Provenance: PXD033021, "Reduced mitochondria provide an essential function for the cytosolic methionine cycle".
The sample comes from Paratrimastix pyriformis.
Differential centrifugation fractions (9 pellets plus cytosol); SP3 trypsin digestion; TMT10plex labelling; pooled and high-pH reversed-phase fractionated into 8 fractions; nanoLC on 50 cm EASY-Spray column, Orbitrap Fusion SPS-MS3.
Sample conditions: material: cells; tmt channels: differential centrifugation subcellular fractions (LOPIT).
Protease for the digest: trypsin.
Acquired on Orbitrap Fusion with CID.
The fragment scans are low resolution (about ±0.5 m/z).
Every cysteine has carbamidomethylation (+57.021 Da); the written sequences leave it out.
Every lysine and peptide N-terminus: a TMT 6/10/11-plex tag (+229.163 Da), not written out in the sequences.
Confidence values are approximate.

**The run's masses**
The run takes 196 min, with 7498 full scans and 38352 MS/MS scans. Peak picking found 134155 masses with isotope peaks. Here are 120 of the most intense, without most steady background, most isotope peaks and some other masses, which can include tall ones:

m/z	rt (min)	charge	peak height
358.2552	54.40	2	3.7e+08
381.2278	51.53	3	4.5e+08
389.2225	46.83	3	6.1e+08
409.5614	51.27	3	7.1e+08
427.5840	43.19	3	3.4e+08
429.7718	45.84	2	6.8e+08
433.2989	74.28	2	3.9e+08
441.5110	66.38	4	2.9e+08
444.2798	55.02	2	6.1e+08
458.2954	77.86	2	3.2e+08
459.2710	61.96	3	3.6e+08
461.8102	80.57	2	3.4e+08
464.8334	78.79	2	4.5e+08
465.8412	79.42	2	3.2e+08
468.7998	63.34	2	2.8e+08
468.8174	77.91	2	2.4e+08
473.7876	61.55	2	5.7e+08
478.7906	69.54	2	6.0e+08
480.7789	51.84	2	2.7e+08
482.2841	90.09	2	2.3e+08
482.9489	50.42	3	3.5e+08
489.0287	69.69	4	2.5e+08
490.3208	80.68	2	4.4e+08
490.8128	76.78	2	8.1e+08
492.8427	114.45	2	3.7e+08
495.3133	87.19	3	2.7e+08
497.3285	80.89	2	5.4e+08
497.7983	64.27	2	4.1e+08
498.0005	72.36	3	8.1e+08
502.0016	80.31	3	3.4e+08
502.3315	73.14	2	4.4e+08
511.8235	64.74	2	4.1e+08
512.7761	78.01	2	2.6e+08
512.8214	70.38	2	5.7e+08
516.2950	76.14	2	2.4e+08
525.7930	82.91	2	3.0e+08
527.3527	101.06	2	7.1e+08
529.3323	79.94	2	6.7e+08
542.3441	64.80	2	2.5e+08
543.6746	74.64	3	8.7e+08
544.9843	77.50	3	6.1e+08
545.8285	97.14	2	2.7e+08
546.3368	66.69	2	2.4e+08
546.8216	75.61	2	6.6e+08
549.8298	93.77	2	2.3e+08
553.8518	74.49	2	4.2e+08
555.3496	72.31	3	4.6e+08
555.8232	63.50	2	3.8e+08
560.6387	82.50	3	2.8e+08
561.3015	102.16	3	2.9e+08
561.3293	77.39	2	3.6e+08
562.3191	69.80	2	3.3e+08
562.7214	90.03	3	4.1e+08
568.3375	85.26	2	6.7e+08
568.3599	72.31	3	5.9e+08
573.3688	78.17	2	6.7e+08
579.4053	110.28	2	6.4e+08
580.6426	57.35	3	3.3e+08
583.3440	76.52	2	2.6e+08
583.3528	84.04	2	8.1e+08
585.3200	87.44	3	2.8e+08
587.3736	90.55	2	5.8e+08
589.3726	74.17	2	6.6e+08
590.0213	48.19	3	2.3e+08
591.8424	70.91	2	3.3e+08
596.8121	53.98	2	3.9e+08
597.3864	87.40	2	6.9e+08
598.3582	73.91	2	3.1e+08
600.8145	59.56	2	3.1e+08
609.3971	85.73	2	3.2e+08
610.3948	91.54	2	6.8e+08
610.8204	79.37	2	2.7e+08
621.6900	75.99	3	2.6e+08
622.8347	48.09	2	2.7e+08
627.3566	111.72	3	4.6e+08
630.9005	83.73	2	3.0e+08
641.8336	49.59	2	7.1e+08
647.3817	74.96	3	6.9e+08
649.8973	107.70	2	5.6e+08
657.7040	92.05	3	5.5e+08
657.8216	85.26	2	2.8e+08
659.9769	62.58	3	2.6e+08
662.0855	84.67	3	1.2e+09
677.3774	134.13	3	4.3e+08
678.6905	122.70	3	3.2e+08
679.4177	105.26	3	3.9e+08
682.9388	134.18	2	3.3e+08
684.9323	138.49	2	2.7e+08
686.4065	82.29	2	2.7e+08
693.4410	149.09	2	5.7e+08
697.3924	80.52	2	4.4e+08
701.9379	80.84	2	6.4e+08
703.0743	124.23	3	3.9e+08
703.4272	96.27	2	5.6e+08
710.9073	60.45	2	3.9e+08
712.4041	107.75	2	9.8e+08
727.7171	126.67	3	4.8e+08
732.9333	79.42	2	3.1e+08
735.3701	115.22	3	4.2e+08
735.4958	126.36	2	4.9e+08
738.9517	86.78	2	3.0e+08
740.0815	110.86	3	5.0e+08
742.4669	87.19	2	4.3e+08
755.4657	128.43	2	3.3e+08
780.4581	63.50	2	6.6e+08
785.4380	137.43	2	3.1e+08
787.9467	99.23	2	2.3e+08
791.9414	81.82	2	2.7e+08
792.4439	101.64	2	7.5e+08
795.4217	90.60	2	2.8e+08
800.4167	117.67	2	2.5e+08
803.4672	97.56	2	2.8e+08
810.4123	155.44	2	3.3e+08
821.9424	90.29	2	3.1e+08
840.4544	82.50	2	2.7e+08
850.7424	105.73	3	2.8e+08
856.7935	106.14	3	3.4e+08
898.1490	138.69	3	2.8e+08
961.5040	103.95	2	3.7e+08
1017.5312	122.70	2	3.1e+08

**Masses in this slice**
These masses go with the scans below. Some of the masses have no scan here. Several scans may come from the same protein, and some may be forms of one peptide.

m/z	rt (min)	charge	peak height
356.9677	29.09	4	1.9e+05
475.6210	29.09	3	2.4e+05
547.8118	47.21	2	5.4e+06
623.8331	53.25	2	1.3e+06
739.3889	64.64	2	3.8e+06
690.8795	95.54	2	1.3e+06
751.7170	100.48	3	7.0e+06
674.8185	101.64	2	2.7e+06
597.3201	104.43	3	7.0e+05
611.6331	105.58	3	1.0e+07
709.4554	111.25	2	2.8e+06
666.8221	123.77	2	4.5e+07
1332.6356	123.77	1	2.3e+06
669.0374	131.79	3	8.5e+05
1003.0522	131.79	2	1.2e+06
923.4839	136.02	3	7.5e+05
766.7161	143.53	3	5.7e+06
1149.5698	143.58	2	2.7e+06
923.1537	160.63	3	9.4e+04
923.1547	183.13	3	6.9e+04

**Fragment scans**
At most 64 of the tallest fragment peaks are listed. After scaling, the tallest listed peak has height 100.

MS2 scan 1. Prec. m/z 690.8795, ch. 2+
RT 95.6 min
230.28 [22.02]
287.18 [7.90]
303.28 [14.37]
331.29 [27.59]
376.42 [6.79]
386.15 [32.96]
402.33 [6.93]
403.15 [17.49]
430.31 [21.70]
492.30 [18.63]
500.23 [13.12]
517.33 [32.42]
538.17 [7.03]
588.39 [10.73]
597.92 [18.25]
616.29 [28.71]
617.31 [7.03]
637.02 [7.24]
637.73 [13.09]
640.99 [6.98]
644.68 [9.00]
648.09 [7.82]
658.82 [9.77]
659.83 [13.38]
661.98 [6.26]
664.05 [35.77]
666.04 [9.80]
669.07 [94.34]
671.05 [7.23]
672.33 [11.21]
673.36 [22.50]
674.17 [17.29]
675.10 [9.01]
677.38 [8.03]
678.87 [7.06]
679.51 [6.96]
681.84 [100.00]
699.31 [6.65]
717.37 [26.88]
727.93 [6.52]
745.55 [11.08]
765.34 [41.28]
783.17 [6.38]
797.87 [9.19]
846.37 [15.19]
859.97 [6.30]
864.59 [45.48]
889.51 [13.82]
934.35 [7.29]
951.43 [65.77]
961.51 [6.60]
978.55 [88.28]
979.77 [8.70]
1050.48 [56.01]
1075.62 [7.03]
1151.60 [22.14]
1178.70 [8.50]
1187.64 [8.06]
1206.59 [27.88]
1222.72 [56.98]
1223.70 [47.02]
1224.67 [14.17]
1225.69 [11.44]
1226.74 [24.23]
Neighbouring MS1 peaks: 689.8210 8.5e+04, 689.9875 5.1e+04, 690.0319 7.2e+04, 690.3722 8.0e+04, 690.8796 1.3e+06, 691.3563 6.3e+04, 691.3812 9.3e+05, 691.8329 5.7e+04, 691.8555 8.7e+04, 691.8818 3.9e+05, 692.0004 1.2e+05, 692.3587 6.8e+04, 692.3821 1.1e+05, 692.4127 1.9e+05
Proposed peptide: TVSVTFNPMR
Reliability: 99%
From: histidine kinase (PAPYR_8512, A0ABQ8UAJ3)
What each peak is:
y3 403.15
y6 765.34
y8 951.43
y9 1050.48
b1 331.29
b2 430.31
b3 517.33
b4 616.29
b5 717.37
b7 978.55
b8 1075.62
b9 1206.59
y3-NH3 386.15
y8-NH3 934.35
b5-H2O 699.31
b7-NH3 961.51
a1 303.28
a2 402.33
a4 588.39
y4-NH3 or b3-NH3 500.23
y7-H2O or b6-H2O 846.37
y7 or b6 864.59
p-H2O++ 681.84
b4 isotope 617.31

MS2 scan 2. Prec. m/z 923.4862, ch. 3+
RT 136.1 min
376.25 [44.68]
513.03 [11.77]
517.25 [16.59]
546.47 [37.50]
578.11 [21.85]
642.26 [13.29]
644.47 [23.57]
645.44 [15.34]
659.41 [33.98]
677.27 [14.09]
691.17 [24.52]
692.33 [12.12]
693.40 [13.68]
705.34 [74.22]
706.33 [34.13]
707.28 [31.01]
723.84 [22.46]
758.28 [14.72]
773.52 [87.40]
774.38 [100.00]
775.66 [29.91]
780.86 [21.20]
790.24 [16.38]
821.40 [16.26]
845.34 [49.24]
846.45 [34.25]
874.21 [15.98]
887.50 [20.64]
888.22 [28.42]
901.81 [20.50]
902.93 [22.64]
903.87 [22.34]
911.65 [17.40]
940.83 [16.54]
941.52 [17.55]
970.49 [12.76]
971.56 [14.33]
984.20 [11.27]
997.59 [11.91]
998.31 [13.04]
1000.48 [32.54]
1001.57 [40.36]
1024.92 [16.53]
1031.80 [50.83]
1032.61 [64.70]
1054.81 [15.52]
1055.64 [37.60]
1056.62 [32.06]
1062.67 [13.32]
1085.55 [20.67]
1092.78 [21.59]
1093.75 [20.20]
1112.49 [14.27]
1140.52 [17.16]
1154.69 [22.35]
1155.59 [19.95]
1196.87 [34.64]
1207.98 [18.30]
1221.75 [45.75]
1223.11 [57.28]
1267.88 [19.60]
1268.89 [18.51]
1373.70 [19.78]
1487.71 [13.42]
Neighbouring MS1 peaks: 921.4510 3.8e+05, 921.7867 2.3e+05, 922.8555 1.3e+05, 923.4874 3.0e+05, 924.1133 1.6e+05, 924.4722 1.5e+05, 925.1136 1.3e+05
Proposed peptide: NFSESGNFGFGIQEHIDLGIK picked at isotope +1
Reliability: 65%
Could also be: NFSESGNFGFGIQ[Deamidated]EHIDLGIK 15%; NFSESGN[Deamidated]FGFGIQEHIDLGIK 5%
From: 60S ribosomal protein L11 (PAPYR_9402, A0ABQ8UFL0)
What each peak is for the first candidate:
y1 376.25
y3 546.47
y4 659.41
y5 774.38
y6 887.50
y7++ 513.03
y14++ 901.81
b8 1112.49
b11 1373.70
b15++ 940.83
b16++ 997.59
b17++ 1054.81
b19++ 1140.52
b20++ 1196.87

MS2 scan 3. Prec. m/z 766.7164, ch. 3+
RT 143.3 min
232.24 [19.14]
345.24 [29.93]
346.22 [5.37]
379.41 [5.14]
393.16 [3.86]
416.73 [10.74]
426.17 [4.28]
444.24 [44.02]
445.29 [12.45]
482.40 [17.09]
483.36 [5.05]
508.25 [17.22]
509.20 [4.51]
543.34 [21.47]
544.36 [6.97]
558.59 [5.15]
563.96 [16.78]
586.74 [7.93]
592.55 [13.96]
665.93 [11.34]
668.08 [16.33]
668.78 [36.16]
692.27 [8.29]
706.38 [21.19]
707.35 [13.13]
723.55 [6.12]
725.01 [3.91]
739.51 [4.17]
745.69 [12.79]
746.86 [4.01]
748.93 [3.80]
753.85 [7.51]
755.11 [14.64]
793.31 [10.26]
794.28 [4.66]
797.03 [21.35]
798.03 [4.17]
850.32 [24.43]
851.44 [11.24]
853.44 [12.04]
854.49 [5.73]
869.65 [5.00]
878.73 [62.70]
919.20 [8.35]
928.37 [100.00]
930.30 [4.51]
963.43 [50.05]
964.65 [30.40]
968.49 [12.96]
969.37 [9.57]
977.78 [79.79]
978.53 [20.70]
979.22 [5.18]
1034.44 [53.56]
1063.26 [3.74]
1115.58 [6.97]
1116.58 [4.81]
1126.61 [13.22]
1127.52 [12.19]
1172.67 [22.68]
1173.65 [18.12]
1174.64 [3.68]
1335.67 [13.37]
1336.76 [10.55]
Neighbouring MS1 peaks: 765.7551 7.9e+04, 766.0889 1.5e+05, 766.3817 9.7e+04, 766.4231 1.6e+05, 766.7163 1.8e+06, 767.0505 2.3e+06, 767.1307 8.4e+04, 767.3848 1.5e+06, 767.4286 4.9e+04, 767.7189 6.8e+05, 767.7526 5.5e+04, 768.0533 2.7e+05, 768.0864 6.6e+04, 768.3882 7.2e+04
Proposed peptide: YDPSTGIYGM[Oxidation]DFYVVLGR
Reliability: 99%
From: 60S ribosomal protein L11 (PAPYR_9402, A0ABQ8UFL0)
What each peak is:
y2 232.24
y3 345.24
y4 444.24
y5 543.34
y6 706.38
y7 853.44
y8 968.49
y9 1115.58
y10 1172.67
y10++ 586.74
y11 1335.67
y11++ 668.78
y12++ 725.01
y13++ 753.85
b1 393.16
b2 508.25
b4 692.27
b5 793.31
b6 850.32
b7 963.43
b7++ 482.40
b8 1126.61
b8++ 563.96
b9++ 592.55
b10++ 665.93
b11++ 723.55
b12++ 797.03
b13++ 878.73
b14++ 928.37
b15++ 977.78
b16++ 1034.44
b14-H2O++ 919.20
y4 isotope 445.29
b2 isotope 509.20
y5 isotope 544.36
b5 isotope 794.28
b6 isotope 851.44
y7 isotope 854.49
y8 isotope 969.37
y9 isotope 1116.58
y10 isotope 1173.65
y11 isotope 1336.76

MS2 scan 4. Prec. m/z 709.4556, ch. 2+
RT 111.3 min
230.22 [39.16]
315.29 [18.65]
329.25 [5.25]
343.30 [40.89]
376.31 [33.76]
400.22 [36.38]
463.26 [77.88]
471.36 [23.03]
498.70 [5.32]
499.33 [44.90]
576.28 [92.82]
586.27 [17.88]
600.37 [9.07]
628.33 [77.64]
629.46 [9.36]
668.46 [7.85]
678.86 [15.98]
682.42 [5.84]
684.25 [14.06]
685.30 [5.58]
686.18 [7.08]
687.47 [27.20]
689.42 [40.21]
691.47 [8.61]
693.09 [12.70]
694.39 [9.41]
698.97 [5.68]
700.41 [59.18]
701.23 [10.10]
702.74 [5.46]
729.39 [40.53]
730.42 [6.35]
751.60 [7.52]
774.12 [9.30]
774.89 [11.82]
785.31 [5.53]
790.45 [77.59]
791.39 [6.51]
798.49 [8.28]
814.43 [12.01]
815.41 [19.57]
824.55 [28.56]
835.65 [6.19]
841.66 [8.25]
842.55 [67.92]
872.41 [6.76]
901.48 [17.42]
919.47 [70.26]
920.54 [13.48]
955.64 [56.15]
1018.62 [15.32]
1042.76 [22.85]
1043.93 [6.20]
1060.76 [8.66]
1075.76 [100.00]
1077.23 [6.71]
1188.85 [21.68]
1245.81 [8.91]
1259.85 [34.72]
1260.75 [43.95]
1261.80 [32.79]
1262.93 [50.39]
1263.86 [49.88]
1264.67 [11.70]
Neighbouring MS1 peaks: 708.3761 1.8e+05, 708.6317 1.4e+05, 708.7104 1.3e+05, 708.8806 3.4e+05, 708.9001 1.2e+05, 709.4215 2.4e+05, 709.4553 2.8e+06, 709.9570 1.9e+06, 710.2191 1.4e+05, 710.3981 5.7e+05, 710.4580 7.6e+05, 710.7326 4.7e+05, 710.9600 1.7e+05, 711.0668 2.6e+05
Proposed peptide: LGVETIISK
Reliability: 99%
From: Antibiotic biosynthesis monooxygenase (PAPYR_4720, A0ABQ8UKS2)
What each peak is:
y1 376.31
y2 463.26
y3 576.28
y4 689.42
y5 790.45
y6 919.47
y7 1018.62
y8 1075.76
b1 343.30
b2 400.22
b3 499.33
b4 628.33
b5 729.39
b6 842.55
b7 955.64
b8 1042.76
y6-H2O 901.48
b6-H2O 824.55
a1 315.29
a3 471.36
a4 600.37
p-H2O++ 700.41
b4 isotope 629.46
b5 isotope 730.42
y5 isotope 791.39
y6 isotope 920.54
b8 isotope 1043.93

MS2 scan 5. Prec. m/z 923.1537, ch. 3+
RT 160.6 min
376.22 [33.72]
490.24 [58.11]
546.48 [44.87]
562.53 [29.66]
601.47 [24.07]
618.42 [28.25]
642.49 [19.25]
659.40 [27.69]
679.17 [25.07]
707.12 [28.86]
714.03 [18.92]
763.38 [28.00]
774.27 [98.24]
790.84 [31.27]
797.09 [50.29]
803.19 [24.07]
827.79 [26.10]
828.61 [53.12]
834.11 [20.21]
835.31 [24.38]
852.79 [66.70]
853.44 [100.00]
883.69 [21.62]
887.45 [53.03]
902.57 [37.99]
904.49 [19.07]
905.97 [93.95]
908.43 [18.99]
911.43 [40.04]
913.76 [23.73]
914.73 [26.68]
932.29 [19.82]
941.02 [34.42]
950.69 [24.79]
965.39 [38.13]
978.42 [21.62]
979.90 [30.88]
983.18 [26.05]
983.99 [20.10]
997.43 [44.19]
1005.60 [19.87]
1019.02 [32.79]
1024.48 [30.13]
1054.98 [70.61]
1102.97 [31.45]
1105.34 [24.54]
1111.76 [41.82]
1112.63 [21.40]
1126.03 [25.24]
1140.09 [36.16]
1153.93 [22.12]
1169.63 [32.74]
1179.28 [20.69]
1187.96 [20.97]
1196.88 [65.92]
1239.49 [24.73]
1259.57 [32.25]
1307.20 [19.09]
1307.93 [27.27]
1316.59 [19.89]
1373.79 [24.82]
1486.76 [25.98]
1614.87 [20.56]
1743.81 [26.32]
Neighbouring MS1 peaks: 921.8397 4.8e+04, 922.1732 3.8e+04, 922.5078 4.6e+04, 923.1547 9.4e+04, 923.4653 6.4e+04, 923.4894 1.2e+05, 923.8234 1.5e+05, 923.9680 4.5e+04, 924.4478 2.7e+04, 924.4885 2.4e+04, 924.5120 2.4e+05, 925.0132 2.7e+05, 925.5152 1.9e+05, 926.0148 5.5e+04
Proposed peptide: NFSESGNFGFGIQEHIDLGIK
Reliability: 99%
From: 60S ribosomal protein L11 (PAPYR_9402, A0ABQ8UFL0)
What each peak is:
y1 376.22
y3 546.48
y4 659.40
y5 774.27
y6 887.45
y7 1024.48
y13++ 828.61
b4 707.12
b7 965.39
b9 1169.63
b10 1316.59
b11 1373.79
b12 1486.76
b13 1614.87
b14 1743.81
b15++ 941.02
b16++ 997.43
b17++ 1054.98
b18++ 1111.76
b19++ 1140.09
b20++ 1196.88
y4-NH3 642.49

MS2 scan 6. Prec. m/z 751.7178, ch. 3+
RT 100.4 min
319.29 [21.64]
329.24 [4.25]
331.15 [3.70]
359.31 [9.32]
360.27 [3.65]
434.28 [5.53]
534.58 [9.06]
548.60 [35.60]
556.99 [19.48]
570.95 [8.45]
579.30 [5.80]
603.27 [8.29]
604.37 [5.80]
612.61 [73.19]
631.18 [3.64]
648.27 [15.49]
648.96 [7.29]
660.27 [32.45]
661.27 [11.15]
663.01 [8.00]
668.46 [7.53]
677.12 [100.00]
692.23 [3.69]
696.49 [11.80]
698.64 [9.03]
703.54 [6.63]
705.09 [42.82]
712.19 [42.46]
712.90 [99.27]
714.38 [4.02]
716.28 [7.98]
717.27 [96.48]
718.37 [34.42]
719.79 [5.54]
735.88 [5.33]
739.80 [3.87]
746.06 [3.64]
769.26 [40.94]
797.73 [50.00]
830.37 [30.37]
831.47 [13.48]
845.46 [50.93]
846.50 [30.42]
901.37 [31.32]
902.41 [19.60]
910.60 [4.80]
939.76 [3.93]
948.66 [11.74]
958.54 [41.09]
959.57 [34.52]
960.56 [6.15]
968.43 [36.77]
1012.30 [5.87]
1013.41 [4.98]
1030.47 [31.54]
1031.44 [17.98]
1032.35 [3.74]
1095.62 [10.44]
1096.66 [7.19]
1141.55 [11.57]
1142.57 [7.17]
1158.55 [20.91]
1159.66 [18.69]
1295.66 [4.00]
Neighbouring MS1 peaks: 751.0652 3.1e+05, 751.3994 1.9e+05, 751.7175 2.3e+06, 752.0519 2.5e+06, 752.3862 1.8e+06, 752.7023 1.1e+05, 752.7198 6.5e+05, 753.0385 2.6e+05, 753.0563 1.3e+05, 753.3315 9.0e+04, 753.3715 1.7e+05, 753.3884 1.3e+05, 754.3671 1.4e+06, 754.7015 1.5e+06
Proposed peptide: EPFLELHQEALGPEDSGR
Reliability: 99%
From: SET domain-containing protein (PAPYR_6478, A0ABQ8UF85)
What each peak is:
y3 319.29
y4 434.28
y6 660.27
y7 717.27
y8 830.37
y9 901.37
y10 1030.47
y11 1158.55
y12 1295.66
y12++ 648.27
y13++ 705.09
b3 603.27
b4 716.28
b5 845.46
b6 958.54
b7 1095.62
b7++ 548.60
b8++ 612.61
b9++ 677.12
b10++ 712.19
b12++ 797.73
b14++ 910.60
b15++ 968.43
y11-NH3 1141.55
y11-H2O++ 570.95
b10-H2O++ 703.54
y7++ or b1 359.31
y14++ or b11++ 769.26
y6 isotope 661.27
y7 isotope 718.37
y8 isotope 831.47
b5 isotope 846.50
y9 isotope 902.41
y10 isotope 1031.44
b7 isotope 1096.66
y11-NH3 isotope 1142.57
y11 isotope 1159.66

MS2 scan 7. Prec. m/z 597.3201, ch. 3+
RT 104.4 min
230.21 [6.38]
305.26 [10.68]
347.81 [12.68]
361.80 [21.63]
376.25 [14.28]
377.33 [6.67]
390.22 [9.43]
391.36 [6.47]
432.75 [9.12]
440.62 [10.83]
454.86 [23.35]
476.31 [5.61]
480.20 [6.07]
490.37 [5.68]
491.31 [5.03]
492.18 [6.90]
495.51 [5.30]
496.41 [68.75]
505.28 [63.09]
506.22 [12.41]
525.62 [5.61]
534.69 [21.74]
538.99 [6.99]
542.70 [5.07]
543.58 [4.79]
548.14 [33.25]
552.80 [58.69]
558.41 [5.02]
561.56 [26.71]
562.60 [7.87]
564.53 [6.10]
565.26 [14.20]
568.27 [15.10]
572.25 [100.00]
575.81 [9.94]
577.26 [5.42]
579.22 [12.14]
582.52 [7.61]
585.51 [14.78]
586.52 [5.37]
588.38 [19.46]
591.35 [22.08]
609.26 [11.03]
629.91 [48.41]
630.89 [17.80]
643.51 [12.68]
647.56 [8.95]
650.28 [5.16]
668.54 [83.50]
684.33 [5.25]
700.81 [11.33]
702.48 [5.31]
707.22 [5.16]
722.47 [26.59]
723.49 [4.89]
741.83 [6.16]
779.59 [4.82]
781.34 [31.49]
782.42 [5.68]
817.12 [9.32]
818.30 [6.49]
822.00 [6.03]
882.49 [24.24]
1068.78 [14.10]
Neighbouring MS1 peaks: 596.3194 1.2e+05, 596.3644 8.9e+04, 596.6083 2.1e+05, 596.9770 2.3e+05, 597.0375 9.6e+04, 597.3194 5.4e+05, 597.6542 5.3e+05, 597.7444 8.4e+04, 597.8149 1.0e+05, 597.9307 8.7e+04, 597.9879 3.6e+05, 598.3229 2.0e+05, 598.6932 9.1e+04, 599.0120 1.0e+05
Proposed peptide: IHEIWTLYDTNR
Reliability: 99%
From: Dynein regulatory complex subunit 3 (PAPYR_6008, A0ABQ8UGE3)
What each peak is:
y3 390.22
y4 505.28
y5 668.54
y6 781.34
y7 882.49
y8 1068.78
y8++ 534.69
b2 480.20
b3 609.26
b3++ 305.26
b4 722.47
b4++ 361.80
b5++ 454.86
b8++ 643.51
b9++ 700.81
y5-H2O 650.28
y7-H2O++ 432.75
b6-H2O++ 496.41
b7-H2O++ 552.80
y9++ or b3-H2O 591.35
y4 isotope 506.22
b4 isotope 723.49
y6 isotope 782.42

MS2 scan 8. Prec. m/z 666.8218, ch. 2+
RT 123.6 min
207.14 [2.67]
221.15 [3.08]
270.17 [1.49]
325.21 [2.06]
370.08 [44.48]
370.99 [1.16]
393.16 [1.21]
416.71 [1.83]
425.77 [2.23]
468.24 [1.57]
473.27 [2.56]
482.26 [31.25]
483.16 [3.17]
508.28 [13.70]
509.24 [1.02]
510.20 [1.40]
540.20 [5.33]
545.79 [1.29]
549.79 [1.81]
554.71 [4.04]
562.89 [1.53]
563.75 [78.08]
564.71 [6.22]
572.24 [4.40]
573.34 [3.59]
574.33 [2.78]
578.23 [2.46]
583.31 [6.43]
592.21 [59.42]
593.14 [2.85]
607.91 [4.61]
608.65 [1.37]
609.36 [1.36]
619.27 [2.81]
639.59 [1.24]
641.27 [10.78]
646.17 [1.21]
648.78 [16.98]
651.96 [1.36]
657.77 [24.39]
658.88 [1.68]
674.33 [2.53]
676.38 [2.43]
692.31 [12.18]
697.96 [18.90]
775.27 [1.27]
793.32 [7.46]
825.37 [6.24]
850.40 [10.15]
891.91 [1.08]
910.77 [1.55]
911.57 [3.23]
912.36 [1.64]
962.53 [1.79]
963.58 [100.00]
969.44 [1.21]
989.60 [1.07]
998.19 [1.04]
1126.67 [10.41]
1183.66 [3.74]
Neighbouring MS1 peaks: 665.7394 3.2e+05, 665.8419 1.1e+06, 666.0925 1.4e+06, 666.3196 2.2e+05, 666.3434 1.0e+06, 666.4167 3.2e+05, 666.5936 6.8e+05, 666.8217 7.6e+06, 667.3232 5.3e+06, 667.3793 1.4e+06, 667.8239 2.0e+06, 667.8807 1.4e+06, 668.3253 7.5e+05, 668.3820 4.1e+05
Against scan 3, this peptide measures about 965.50 Da lighter. Recurring here: that scan's b2, b4, b5, b6, b7 and b8. Shifted by that mass: that scan's y10 to 207.14 (y2 here), y11 to 370.08 (y3 here).
Proposed peptide: YDPSTGIYGM
Reliability: 99%
From: 60S ribosomal protein L11 (PAPYR_9402, A0ABQ8UFL0)
What each peak is:
y2 207.14
y3 370.08
y4 483.16
y5 540.20
y6 641.27
y8 825.37
b2 508.28
b4 692.31
b5 793.32
b6 850.40
b7 963.58
b8 1126.67
b9 1183.66
b4-H2O 674.33
p-H2O++ 657.77
y3 isotope 370.99
b2 isotope 509.24

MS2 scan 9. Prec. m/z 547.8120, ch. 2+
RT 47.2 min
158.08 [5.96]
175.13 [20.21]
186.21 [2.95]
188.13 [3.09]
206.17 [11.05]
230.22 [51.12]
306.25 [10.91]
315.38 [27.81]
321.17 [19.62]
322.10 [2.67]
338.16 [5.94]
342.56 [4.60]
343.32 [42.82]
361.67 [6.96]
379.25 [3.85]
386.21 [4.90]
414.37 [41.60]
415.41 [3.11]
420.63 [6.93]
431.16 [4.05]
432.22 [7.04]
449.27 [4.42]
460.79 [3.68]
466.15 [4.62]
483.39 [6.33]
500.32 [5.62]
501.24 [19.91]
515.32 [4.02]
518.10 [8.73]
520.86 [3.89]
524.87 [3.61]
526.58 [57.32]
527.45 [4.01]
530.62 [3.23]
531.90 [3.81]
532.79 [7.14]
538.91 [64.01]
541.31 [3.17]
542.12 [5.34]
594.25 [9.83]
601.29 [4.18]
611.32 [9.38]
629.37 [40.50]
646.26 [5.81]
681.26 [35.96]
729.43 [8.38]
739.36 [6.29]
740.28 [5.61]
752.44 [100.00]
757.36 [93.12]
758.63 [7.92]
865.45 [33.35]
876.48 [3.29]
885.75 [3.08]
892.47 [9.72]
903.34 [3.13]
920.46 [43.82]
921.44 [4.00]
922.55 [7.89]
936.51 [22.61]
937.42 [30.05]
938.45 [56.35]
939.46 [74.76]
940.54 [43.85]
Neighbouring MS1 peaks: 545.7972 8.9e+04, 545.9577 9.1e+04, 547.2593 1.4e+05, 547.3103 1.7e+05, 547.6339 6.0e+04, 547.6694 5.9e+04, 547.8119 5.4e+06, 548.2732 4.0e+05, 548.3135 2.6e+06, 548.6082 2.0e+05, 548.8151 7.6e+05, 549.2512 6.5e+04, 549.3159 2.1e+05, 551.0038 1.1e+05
Proposed peptide: LASQQYR
Reliability: 99%
From: SET domain-containing protein (PAPYR_6478, A0ABQ8UF85)
What each peak is:
y1 175.13
y2 338.16
y3 466.15
y4 594.25
y5 681.26
y6 752.44
b1 343.32
b2 414.37
b3 501.24
b4 629.37
b5 757.36
b6 920.46
y1-NH3 158.08
y2-NH3 321.17
y3-NH3 449.27
b3-H2O 483.39
b4-H2O 611.32
b5-H2O 739.36
a1 315.38
a2 386.21
a5 729.43
a6 892.47
p-H2O++ 538.91
b2 isotope 415.41
b6 isotope 921.44

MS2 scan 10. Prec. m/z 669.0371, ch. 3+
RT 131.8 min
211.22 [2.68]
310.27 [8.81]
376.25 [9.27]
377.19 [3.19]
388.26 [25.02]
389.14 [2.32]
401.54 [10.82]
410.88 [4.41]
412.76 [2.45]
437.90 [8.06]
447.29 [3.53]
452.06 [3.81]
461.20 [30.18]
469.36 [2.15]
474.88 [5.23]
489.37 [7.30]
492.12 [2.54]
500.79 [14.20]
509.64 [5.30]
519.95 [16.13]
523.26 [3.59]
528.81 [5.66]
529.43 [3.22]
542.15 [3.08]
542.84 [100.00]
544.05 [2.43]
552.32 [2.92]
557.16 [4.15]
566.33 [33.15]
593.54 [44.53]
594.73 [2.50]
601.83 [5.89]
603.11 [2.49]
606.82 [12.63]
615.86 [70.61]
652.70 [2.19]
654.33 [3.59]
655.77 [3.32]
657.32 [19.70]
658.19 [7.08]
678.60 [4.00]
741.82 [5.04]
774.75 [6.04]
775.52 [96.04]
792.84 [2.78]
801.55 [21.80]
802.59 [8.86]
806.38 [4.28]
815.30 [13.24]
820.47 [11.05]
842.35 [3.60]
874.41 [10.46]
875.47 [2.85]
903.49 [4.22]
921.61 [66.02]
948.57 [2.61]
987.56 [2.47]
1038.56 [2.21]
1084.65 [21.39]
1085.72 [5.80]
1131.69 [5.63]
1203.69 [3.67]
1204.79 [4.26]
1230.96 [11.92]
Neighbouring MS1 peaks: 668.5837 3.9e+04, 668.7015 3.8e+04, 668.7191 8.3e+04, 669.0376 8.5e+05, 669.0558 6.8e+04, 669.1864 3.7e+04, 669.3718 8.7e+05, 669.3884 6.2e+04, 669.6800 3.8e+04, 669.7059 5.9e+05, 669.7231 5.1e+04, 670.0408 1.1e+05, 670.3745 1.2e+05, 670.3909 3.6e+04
Proposed peptide: LAAGDYTPIVPGEAVFR
Reliability: 99%
From: a variant or close relative of histidine kinase (PAPYR_8512, A0ABQ8UAJ3)
What each peak is:
y3++ 211.22
y6 678.60
y7 775.52
y7++ 388.26
y8 874.41
y8++ 437.90
y9 987.56
y10 1084.65
y10++ 542.84
y11++ 593.54
b5 657.32
b6 820.47
b7 921.61
b9 1131.69
b9++ 566.33
b10 1230.96
b10++ 615.86
b7-H2O 903.49
b8-H2O++ 500.79
b10-H2O++ 606.82
b5 isotope 658.19
y8 isotope 875.47
y10 isotope 1085.72

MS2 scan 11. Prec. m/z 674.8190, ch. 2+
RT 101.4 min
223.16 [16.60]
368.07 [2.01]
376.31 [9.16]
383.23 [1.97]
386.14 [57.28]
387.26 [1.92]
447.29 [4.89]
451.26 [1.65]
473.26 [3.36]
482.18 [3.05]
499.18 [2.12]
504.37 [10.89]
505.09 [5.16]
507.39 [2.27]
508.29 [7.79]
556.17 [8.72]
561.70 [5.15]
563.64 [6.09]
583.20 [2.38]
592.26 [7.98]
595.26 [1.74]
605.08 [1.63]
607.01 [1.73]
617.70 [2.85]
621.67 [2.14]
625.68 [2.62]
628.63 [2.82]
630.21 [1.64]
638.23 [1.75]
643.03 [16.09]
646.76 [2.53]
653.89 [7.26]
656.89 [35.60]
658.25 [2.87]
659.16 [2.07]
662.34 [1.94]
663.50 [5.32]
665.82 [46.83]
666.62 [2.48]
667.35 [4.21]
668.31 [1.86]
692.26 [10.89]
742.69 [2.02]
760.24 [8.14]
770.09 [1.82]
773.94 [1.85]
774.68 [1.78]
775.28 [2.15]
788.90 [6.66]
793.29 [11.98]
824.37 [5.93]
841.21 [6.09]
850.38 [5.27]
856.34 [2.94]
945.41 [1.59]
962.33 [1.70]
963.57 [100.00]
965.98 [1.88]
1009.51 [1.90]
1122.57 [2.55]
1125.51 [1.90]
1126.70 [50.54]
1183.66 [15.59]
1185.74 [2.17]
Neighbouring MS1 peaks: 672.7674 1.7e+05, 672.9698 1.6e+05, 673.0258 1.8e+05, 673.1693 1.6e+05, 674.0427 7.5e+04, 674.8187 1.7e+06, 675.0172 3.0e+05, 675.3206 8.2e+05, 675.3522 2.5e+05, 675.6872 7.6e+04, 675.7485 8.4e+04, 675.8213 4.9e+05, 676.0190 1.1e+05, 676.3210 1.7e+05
Against scan 8, the neutral mass is about 15.99 Da heavier. Recurring here: that scan's b2, b4, b5, b6, b7, b8 and b9. Moved by the same mass: that scan's y2 to 223.16, y3 to 386.14, y4 to 499.18, y5 to 556.17, y6 to 656.89.
Proposed peptide: YDPSTGIYGM[Oxidation]
Reliability: 99%
From: 60S ribosomal protein L11 (PAPYR_9402, A0ABQ8UFL0)
What each peak is:
y2 223.16
y3 386.14
y4 499.18
y5 556.17
y6 656.89
y8 841.21
b2 508.29
b4 692.26
b5 793.29
b6 850.38
b7 963.57
b8 1126.70
b9 1183.66
y3-H2O 368.07
b5-H2O 775.28
p-H2O++ 665.82
y3 isotope 387.26

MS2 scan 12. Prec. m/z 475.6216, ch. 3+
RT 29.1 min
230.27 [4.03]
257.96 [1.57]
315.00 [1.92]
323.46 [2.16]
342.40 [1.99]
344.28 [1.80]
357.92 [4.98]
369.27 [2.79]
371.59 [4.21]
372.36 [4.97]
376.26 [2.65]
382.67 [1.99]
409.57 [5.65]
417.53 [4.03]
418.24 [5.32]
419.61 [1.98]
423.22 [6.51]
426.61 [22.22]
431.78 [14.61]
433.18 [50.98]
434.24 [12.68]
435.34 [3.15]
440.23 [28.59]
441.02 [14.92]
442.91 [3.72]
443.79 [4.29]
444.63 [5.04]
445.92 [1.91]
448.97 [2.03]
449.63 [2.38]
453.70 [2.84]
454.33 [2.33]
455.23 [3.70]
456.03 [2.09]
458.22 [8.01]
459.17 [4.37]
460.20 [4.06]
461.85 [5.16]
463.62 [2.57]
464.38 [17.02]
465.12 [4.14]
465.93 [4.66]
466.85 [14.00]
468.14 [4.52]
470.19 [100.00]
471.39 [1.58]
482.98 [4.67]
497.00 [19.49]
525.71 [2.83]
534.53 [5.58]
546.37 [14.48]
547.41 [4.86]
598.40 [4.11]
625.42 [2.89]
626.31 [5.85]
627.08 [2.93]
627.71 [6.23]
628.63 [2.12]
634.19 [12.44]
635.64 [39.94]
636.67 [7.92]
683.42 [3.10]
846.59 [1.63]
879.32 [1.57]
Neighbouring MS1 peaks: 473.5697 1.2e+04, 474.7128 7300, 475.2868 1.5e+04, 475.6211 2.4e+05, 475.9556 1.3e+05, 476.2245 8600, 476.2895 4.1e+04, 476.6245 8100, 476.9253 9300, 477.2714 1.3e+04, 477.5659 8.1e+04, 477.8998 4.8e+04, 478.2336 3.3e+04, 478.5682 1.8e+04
Proposed peptide: RQNNHIGK
Reliability: 98%
From: 60S ribosomal protein L11 (PAPYR_9402, A0ABQ8UFL0)
What each peak is:
y1 376.26
y2 433.18
y3 546.37
y4 683.42
b5++ 440.23
b6++ 497.00
y2 isotope 434.24
y3 isotope 547.41

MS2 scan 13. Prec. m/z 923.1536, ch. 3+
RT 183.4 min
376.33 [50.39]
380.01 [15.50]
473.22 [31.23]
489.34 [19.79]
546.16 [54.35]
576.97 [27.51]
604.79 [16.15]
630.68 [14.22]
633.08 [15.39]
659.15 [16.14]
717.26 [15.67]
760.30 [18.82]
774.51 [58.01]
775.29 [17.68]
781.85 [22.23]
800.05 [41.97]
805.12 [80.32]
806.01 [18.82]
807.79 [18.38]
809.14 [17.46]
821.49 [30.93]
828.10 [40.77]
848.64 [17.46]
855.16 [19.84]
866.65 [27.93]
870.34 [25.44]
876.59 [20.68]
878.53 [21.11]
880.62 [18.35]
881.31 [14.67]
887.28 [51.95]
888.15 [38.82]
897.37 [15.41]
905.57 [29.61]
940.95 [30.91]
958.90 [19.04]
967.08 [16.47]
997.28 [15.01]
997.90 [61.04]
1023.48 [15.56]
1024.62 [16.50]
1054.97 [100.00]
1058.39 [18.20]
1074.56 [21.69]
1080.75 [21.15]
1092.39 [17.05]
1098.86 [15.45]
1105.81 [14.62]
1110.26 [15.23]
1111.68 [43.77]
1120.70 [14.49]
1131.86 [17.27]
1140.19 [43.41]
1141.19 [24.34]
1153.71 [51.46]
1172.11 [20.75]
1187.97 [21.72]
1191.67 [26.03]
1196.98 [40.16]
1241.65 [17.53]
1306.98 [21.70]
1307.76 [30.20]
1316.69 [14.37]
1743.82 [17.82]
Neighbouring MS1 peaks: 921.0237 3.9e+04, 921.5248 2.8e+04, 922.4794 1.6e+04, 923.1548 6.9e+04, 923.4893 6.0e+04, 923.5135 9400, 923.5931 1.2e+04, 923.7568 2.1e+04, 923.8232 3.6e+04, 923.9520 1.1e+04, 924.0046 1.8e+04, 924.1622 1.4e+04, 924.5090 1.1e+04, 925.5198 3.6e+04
Same precursor as scan 5, but 23 min later. Shared peaks include that scan's b16++, b17++, b18++, b19++, b20++, y1, y5 and y7.
Proposed peptide: NFSESGNFGFGIQEHIDLGIK
Reliability: 99%
From: 60S ribosomal protein L11 (PAPYR_9402, A0ABQ8UFL0)
What each peak is:
y1 376.33
y2 489.34
y5 774.51
y7 1024.62
y8 1153.71
y12++ 800.05
y15++ 958.90
y20+++ 809.14
b10 1316.69
b13++ 807.79
b14 1743.82
b15++ 940.95
b16++ 997.90
b17++ 1054.97
b18++ 1111.68
b19++ 1140.19
b20++ 1196.98
b2-H2O 473.22
b10++ or y16+++ 659.15

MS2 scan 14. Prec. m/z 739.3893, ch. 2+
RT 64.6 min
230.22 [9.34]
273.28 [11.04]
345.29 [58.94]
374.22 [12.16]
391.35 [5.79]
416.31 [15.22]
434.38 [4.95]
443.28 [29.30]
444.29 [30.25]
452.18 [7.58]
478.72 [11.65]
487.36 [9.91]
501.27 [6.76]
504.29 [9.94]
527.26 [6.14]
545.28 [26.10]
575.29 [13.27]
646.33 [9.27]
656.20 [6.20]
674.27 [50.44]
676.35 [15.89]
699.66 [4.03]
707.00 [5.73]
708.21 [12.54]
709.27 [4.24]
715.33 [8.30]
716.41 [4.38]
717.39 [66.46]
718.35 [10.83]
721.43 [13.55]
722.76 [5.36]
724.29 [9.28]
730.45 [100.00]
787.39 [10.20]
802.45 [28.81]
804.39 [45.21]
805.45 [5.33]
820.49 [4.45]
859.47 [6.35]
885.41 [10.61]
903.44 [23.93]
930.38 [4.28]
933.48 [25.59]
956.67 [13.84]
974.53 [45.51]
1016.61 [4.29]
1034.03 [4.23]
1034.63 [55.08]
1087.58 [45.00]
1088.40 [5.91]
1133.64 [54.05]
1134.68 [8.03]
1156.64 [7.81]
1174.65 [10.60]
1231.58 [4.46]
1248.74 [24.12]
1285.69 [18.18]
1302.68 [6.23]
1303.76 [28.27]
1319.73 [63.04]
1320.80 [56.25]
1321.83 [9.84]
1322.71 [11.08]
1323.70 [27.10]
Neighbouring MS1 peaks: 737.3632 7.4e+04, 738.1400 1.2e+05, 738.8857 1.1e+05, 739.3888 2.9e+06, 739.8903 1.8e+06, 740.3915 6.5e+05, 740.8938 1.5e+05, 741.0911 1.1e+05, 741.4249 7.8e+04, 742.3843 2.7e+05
Proposed peptide: DVTEQTALSER
Reliability: 99%
From: histidine kinase (PAPYR_8512, A0ABQ8UAJ3)
What each peak is:
y3 391.35
y4 504.29
y5 575.29
y6 676.35
y7 804.39
y8 933.48
y9 1034.63
y10 1133.64
b1 345.29
b2 444.29
b3 545.28
b4 674.27
b5 802.45
b6 903.44
b7 974.53
b8 1087.58
b9 1174.65
b10 1303.76
y3-NH3 374.22
y4-NH3 487.36
y7-NH3 787.39
y9-H2O 1016.61
b3-H2O 527.26
b6-H2O 885.41
b9-H2O 1156.64
b10-H2O 1285.69
a2 416.31
a4 646.33
p-H2O++ 730.45
y7 isotope 805.45
b8 isotope 1088.40
y10 isotope 1134.68

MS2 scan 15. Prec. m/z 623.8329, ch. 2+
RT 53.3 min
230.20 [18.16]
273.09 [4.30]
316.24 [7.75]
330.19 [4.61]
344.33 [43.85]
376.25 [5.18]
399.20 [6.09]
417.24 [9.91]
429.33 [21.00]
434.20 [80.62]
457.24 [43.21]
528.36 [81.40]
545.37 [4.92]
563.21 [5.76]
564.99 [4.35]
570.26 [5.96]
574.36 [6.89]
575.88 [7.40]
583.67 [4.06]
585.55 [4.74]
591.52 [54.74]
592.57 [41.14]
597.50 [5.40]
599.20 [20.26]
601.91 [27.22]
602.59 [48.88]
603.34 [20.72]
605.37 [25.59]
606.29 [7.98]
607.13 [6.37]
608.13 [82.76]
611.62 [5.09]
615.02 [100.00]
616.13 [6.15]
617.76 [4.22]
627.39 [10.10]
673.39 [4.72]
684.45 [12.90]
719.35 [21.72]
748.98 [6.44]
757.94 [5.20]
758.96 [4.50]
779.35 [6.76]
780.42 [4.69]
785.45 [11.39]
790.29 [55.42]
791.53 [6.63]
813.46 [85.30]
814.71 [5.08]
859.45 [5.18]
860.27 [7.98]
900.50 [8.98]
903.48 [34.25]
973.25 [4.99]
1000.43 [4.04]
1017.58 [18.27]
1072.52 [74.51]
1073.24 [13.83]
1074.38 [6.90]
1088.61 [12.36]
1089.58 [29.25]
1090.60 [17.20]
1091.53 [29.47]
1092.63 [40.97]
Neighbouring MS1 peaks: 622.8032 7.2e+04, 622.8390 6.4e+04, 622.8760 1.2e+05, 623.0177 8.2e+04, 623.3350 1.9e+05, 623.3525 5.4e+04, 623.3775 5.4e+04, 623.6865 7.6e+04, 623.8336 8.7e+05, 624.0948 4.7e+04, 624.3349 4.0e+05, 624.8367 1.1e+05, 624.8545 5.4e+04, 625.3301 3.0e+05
Proposed peptide: NIAVGESGDR
Reliability: 99%
From: 60S ribosomal protein L11 (PAPYR_9402, A0ABQ8UFL0)
What each peak is:
y4 434.20
y5 563.21
y7 719.35
y8 790.29
y9 903.48
b1 344.33
b2 457.24
b3 528.36
b4 627.39
b5 684.45
b6 813.46
b7 900.50
b9 1072.52
y3-NH3 330.19
y4-NH3 417.24
y5-H2O 545.37
a1 316.24
a2 429.33
a6 785.45
p-H2O++ 615.02

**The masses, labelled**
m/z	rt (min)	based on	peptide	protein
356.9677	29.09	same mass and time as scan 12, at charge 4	RQNNHIGK	60S ribosomal protein L11 (A0ABQ8UFL0)
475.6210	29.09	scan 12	RQNNHIGK	60S ribosomal protein L11 (A0ABQ8UFL0)
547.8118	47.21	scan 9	LASQQYR	SET domain-containing protein (A0ABQ8UF85)
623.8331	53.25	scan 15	NIAVGESGDR	60S ribosomal protein L11 (A0ABQ8UFL0)
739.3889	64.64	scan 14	DVTEQTALSER	histidine kinase (A0ABQ8UAJ3)
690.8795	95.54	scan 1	TVSVTFNPMR	histidine kinase (A0ABQ8UAJ3)
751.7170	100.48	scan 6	EPFLELHQEALGPEDSGR	SET domain-containing protein (A0ABQ8UF85)
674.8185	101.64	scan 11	YDPSTGIYGM[Oxidation]	60S ribosomal protein L11 (A0ABQ8UFL0)
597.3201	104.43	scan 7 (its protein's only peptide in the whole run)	IHEIWTLYDTNR	Dynein regulatory complex subunit 3 (A0ABQ8UGE3) (rests on one peptide)
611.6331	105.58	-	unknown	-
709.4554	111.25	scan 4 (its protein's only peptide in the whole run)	LGVETIISK	Antibiotic biosynthesis monooxygenase (A0ABQ8UKS2) (rests on one peptide)
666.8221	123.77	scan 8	YDPSTGIYGM	60S ribosomal protein L11 (A0ABQ8UFL0)
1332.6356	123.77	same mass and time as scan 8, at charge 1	YDPSTGIYGM	60S ribosomal protein L11 (A0ABQ8UFL0)
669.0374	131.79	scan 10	LAAGDYTPIVPGEAVFR	a variant or close relative of histidine kinase (A0ABQ8UAJ3)
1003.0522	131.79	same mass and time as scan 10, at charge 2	LAAGDYTPIVPGEAVFR	a variant or close relative of histidine kinase (A0ABQ8UAJ3)
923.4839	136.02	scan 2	NFSESGNFGFGIQEHIDLGIK picked at isotope +1 (modification uncertain)	60S ribosomal protein L11 (A0ABQ8UFL0)
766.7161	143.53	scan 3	YDPSTGIYGM[Oxidation]DFYVVLGR	60S ribosomal protein L11 (A0ABQ8UFL0)
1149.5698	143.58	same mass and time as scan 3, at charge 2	YDPSTGIYGM[Oxidation]DFYVVLGR	60S ribosomal protein L11 (A0ABQ8UFL0)
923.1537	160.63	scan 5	NFSESGNFGFGIQEHIDLGIK	60S ribosomal protein L11 (A0ABQ8UFL0)
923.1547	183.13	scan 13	NFSESGNFGFGIQEHIDLGIK	60S ribosomal protein L11 (A0ABQ8UFL0)

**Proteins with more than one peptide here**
- Scans 1, 10 and 14: 3 peptides of histidine kinase (PAPYR_8512, A0ABQ8UAJ3) or of its close relatives.
- Scans 2, 3, 5, 8, 11, 12, 13 and 15: 5 peptides of 60S ribosomal protein L11 (PAPYR_9402, A0ABQ8UFL0). These scans cover residues 63-72, 138-176 and 186-193 of its 489 residues.
- Scans 6 and 9: 2 peptides of SET domain-containing protein (PAPYR_6478, A0ABQ8UF85). These scans cover residues 311-328 and 459-465 of its 681 residues.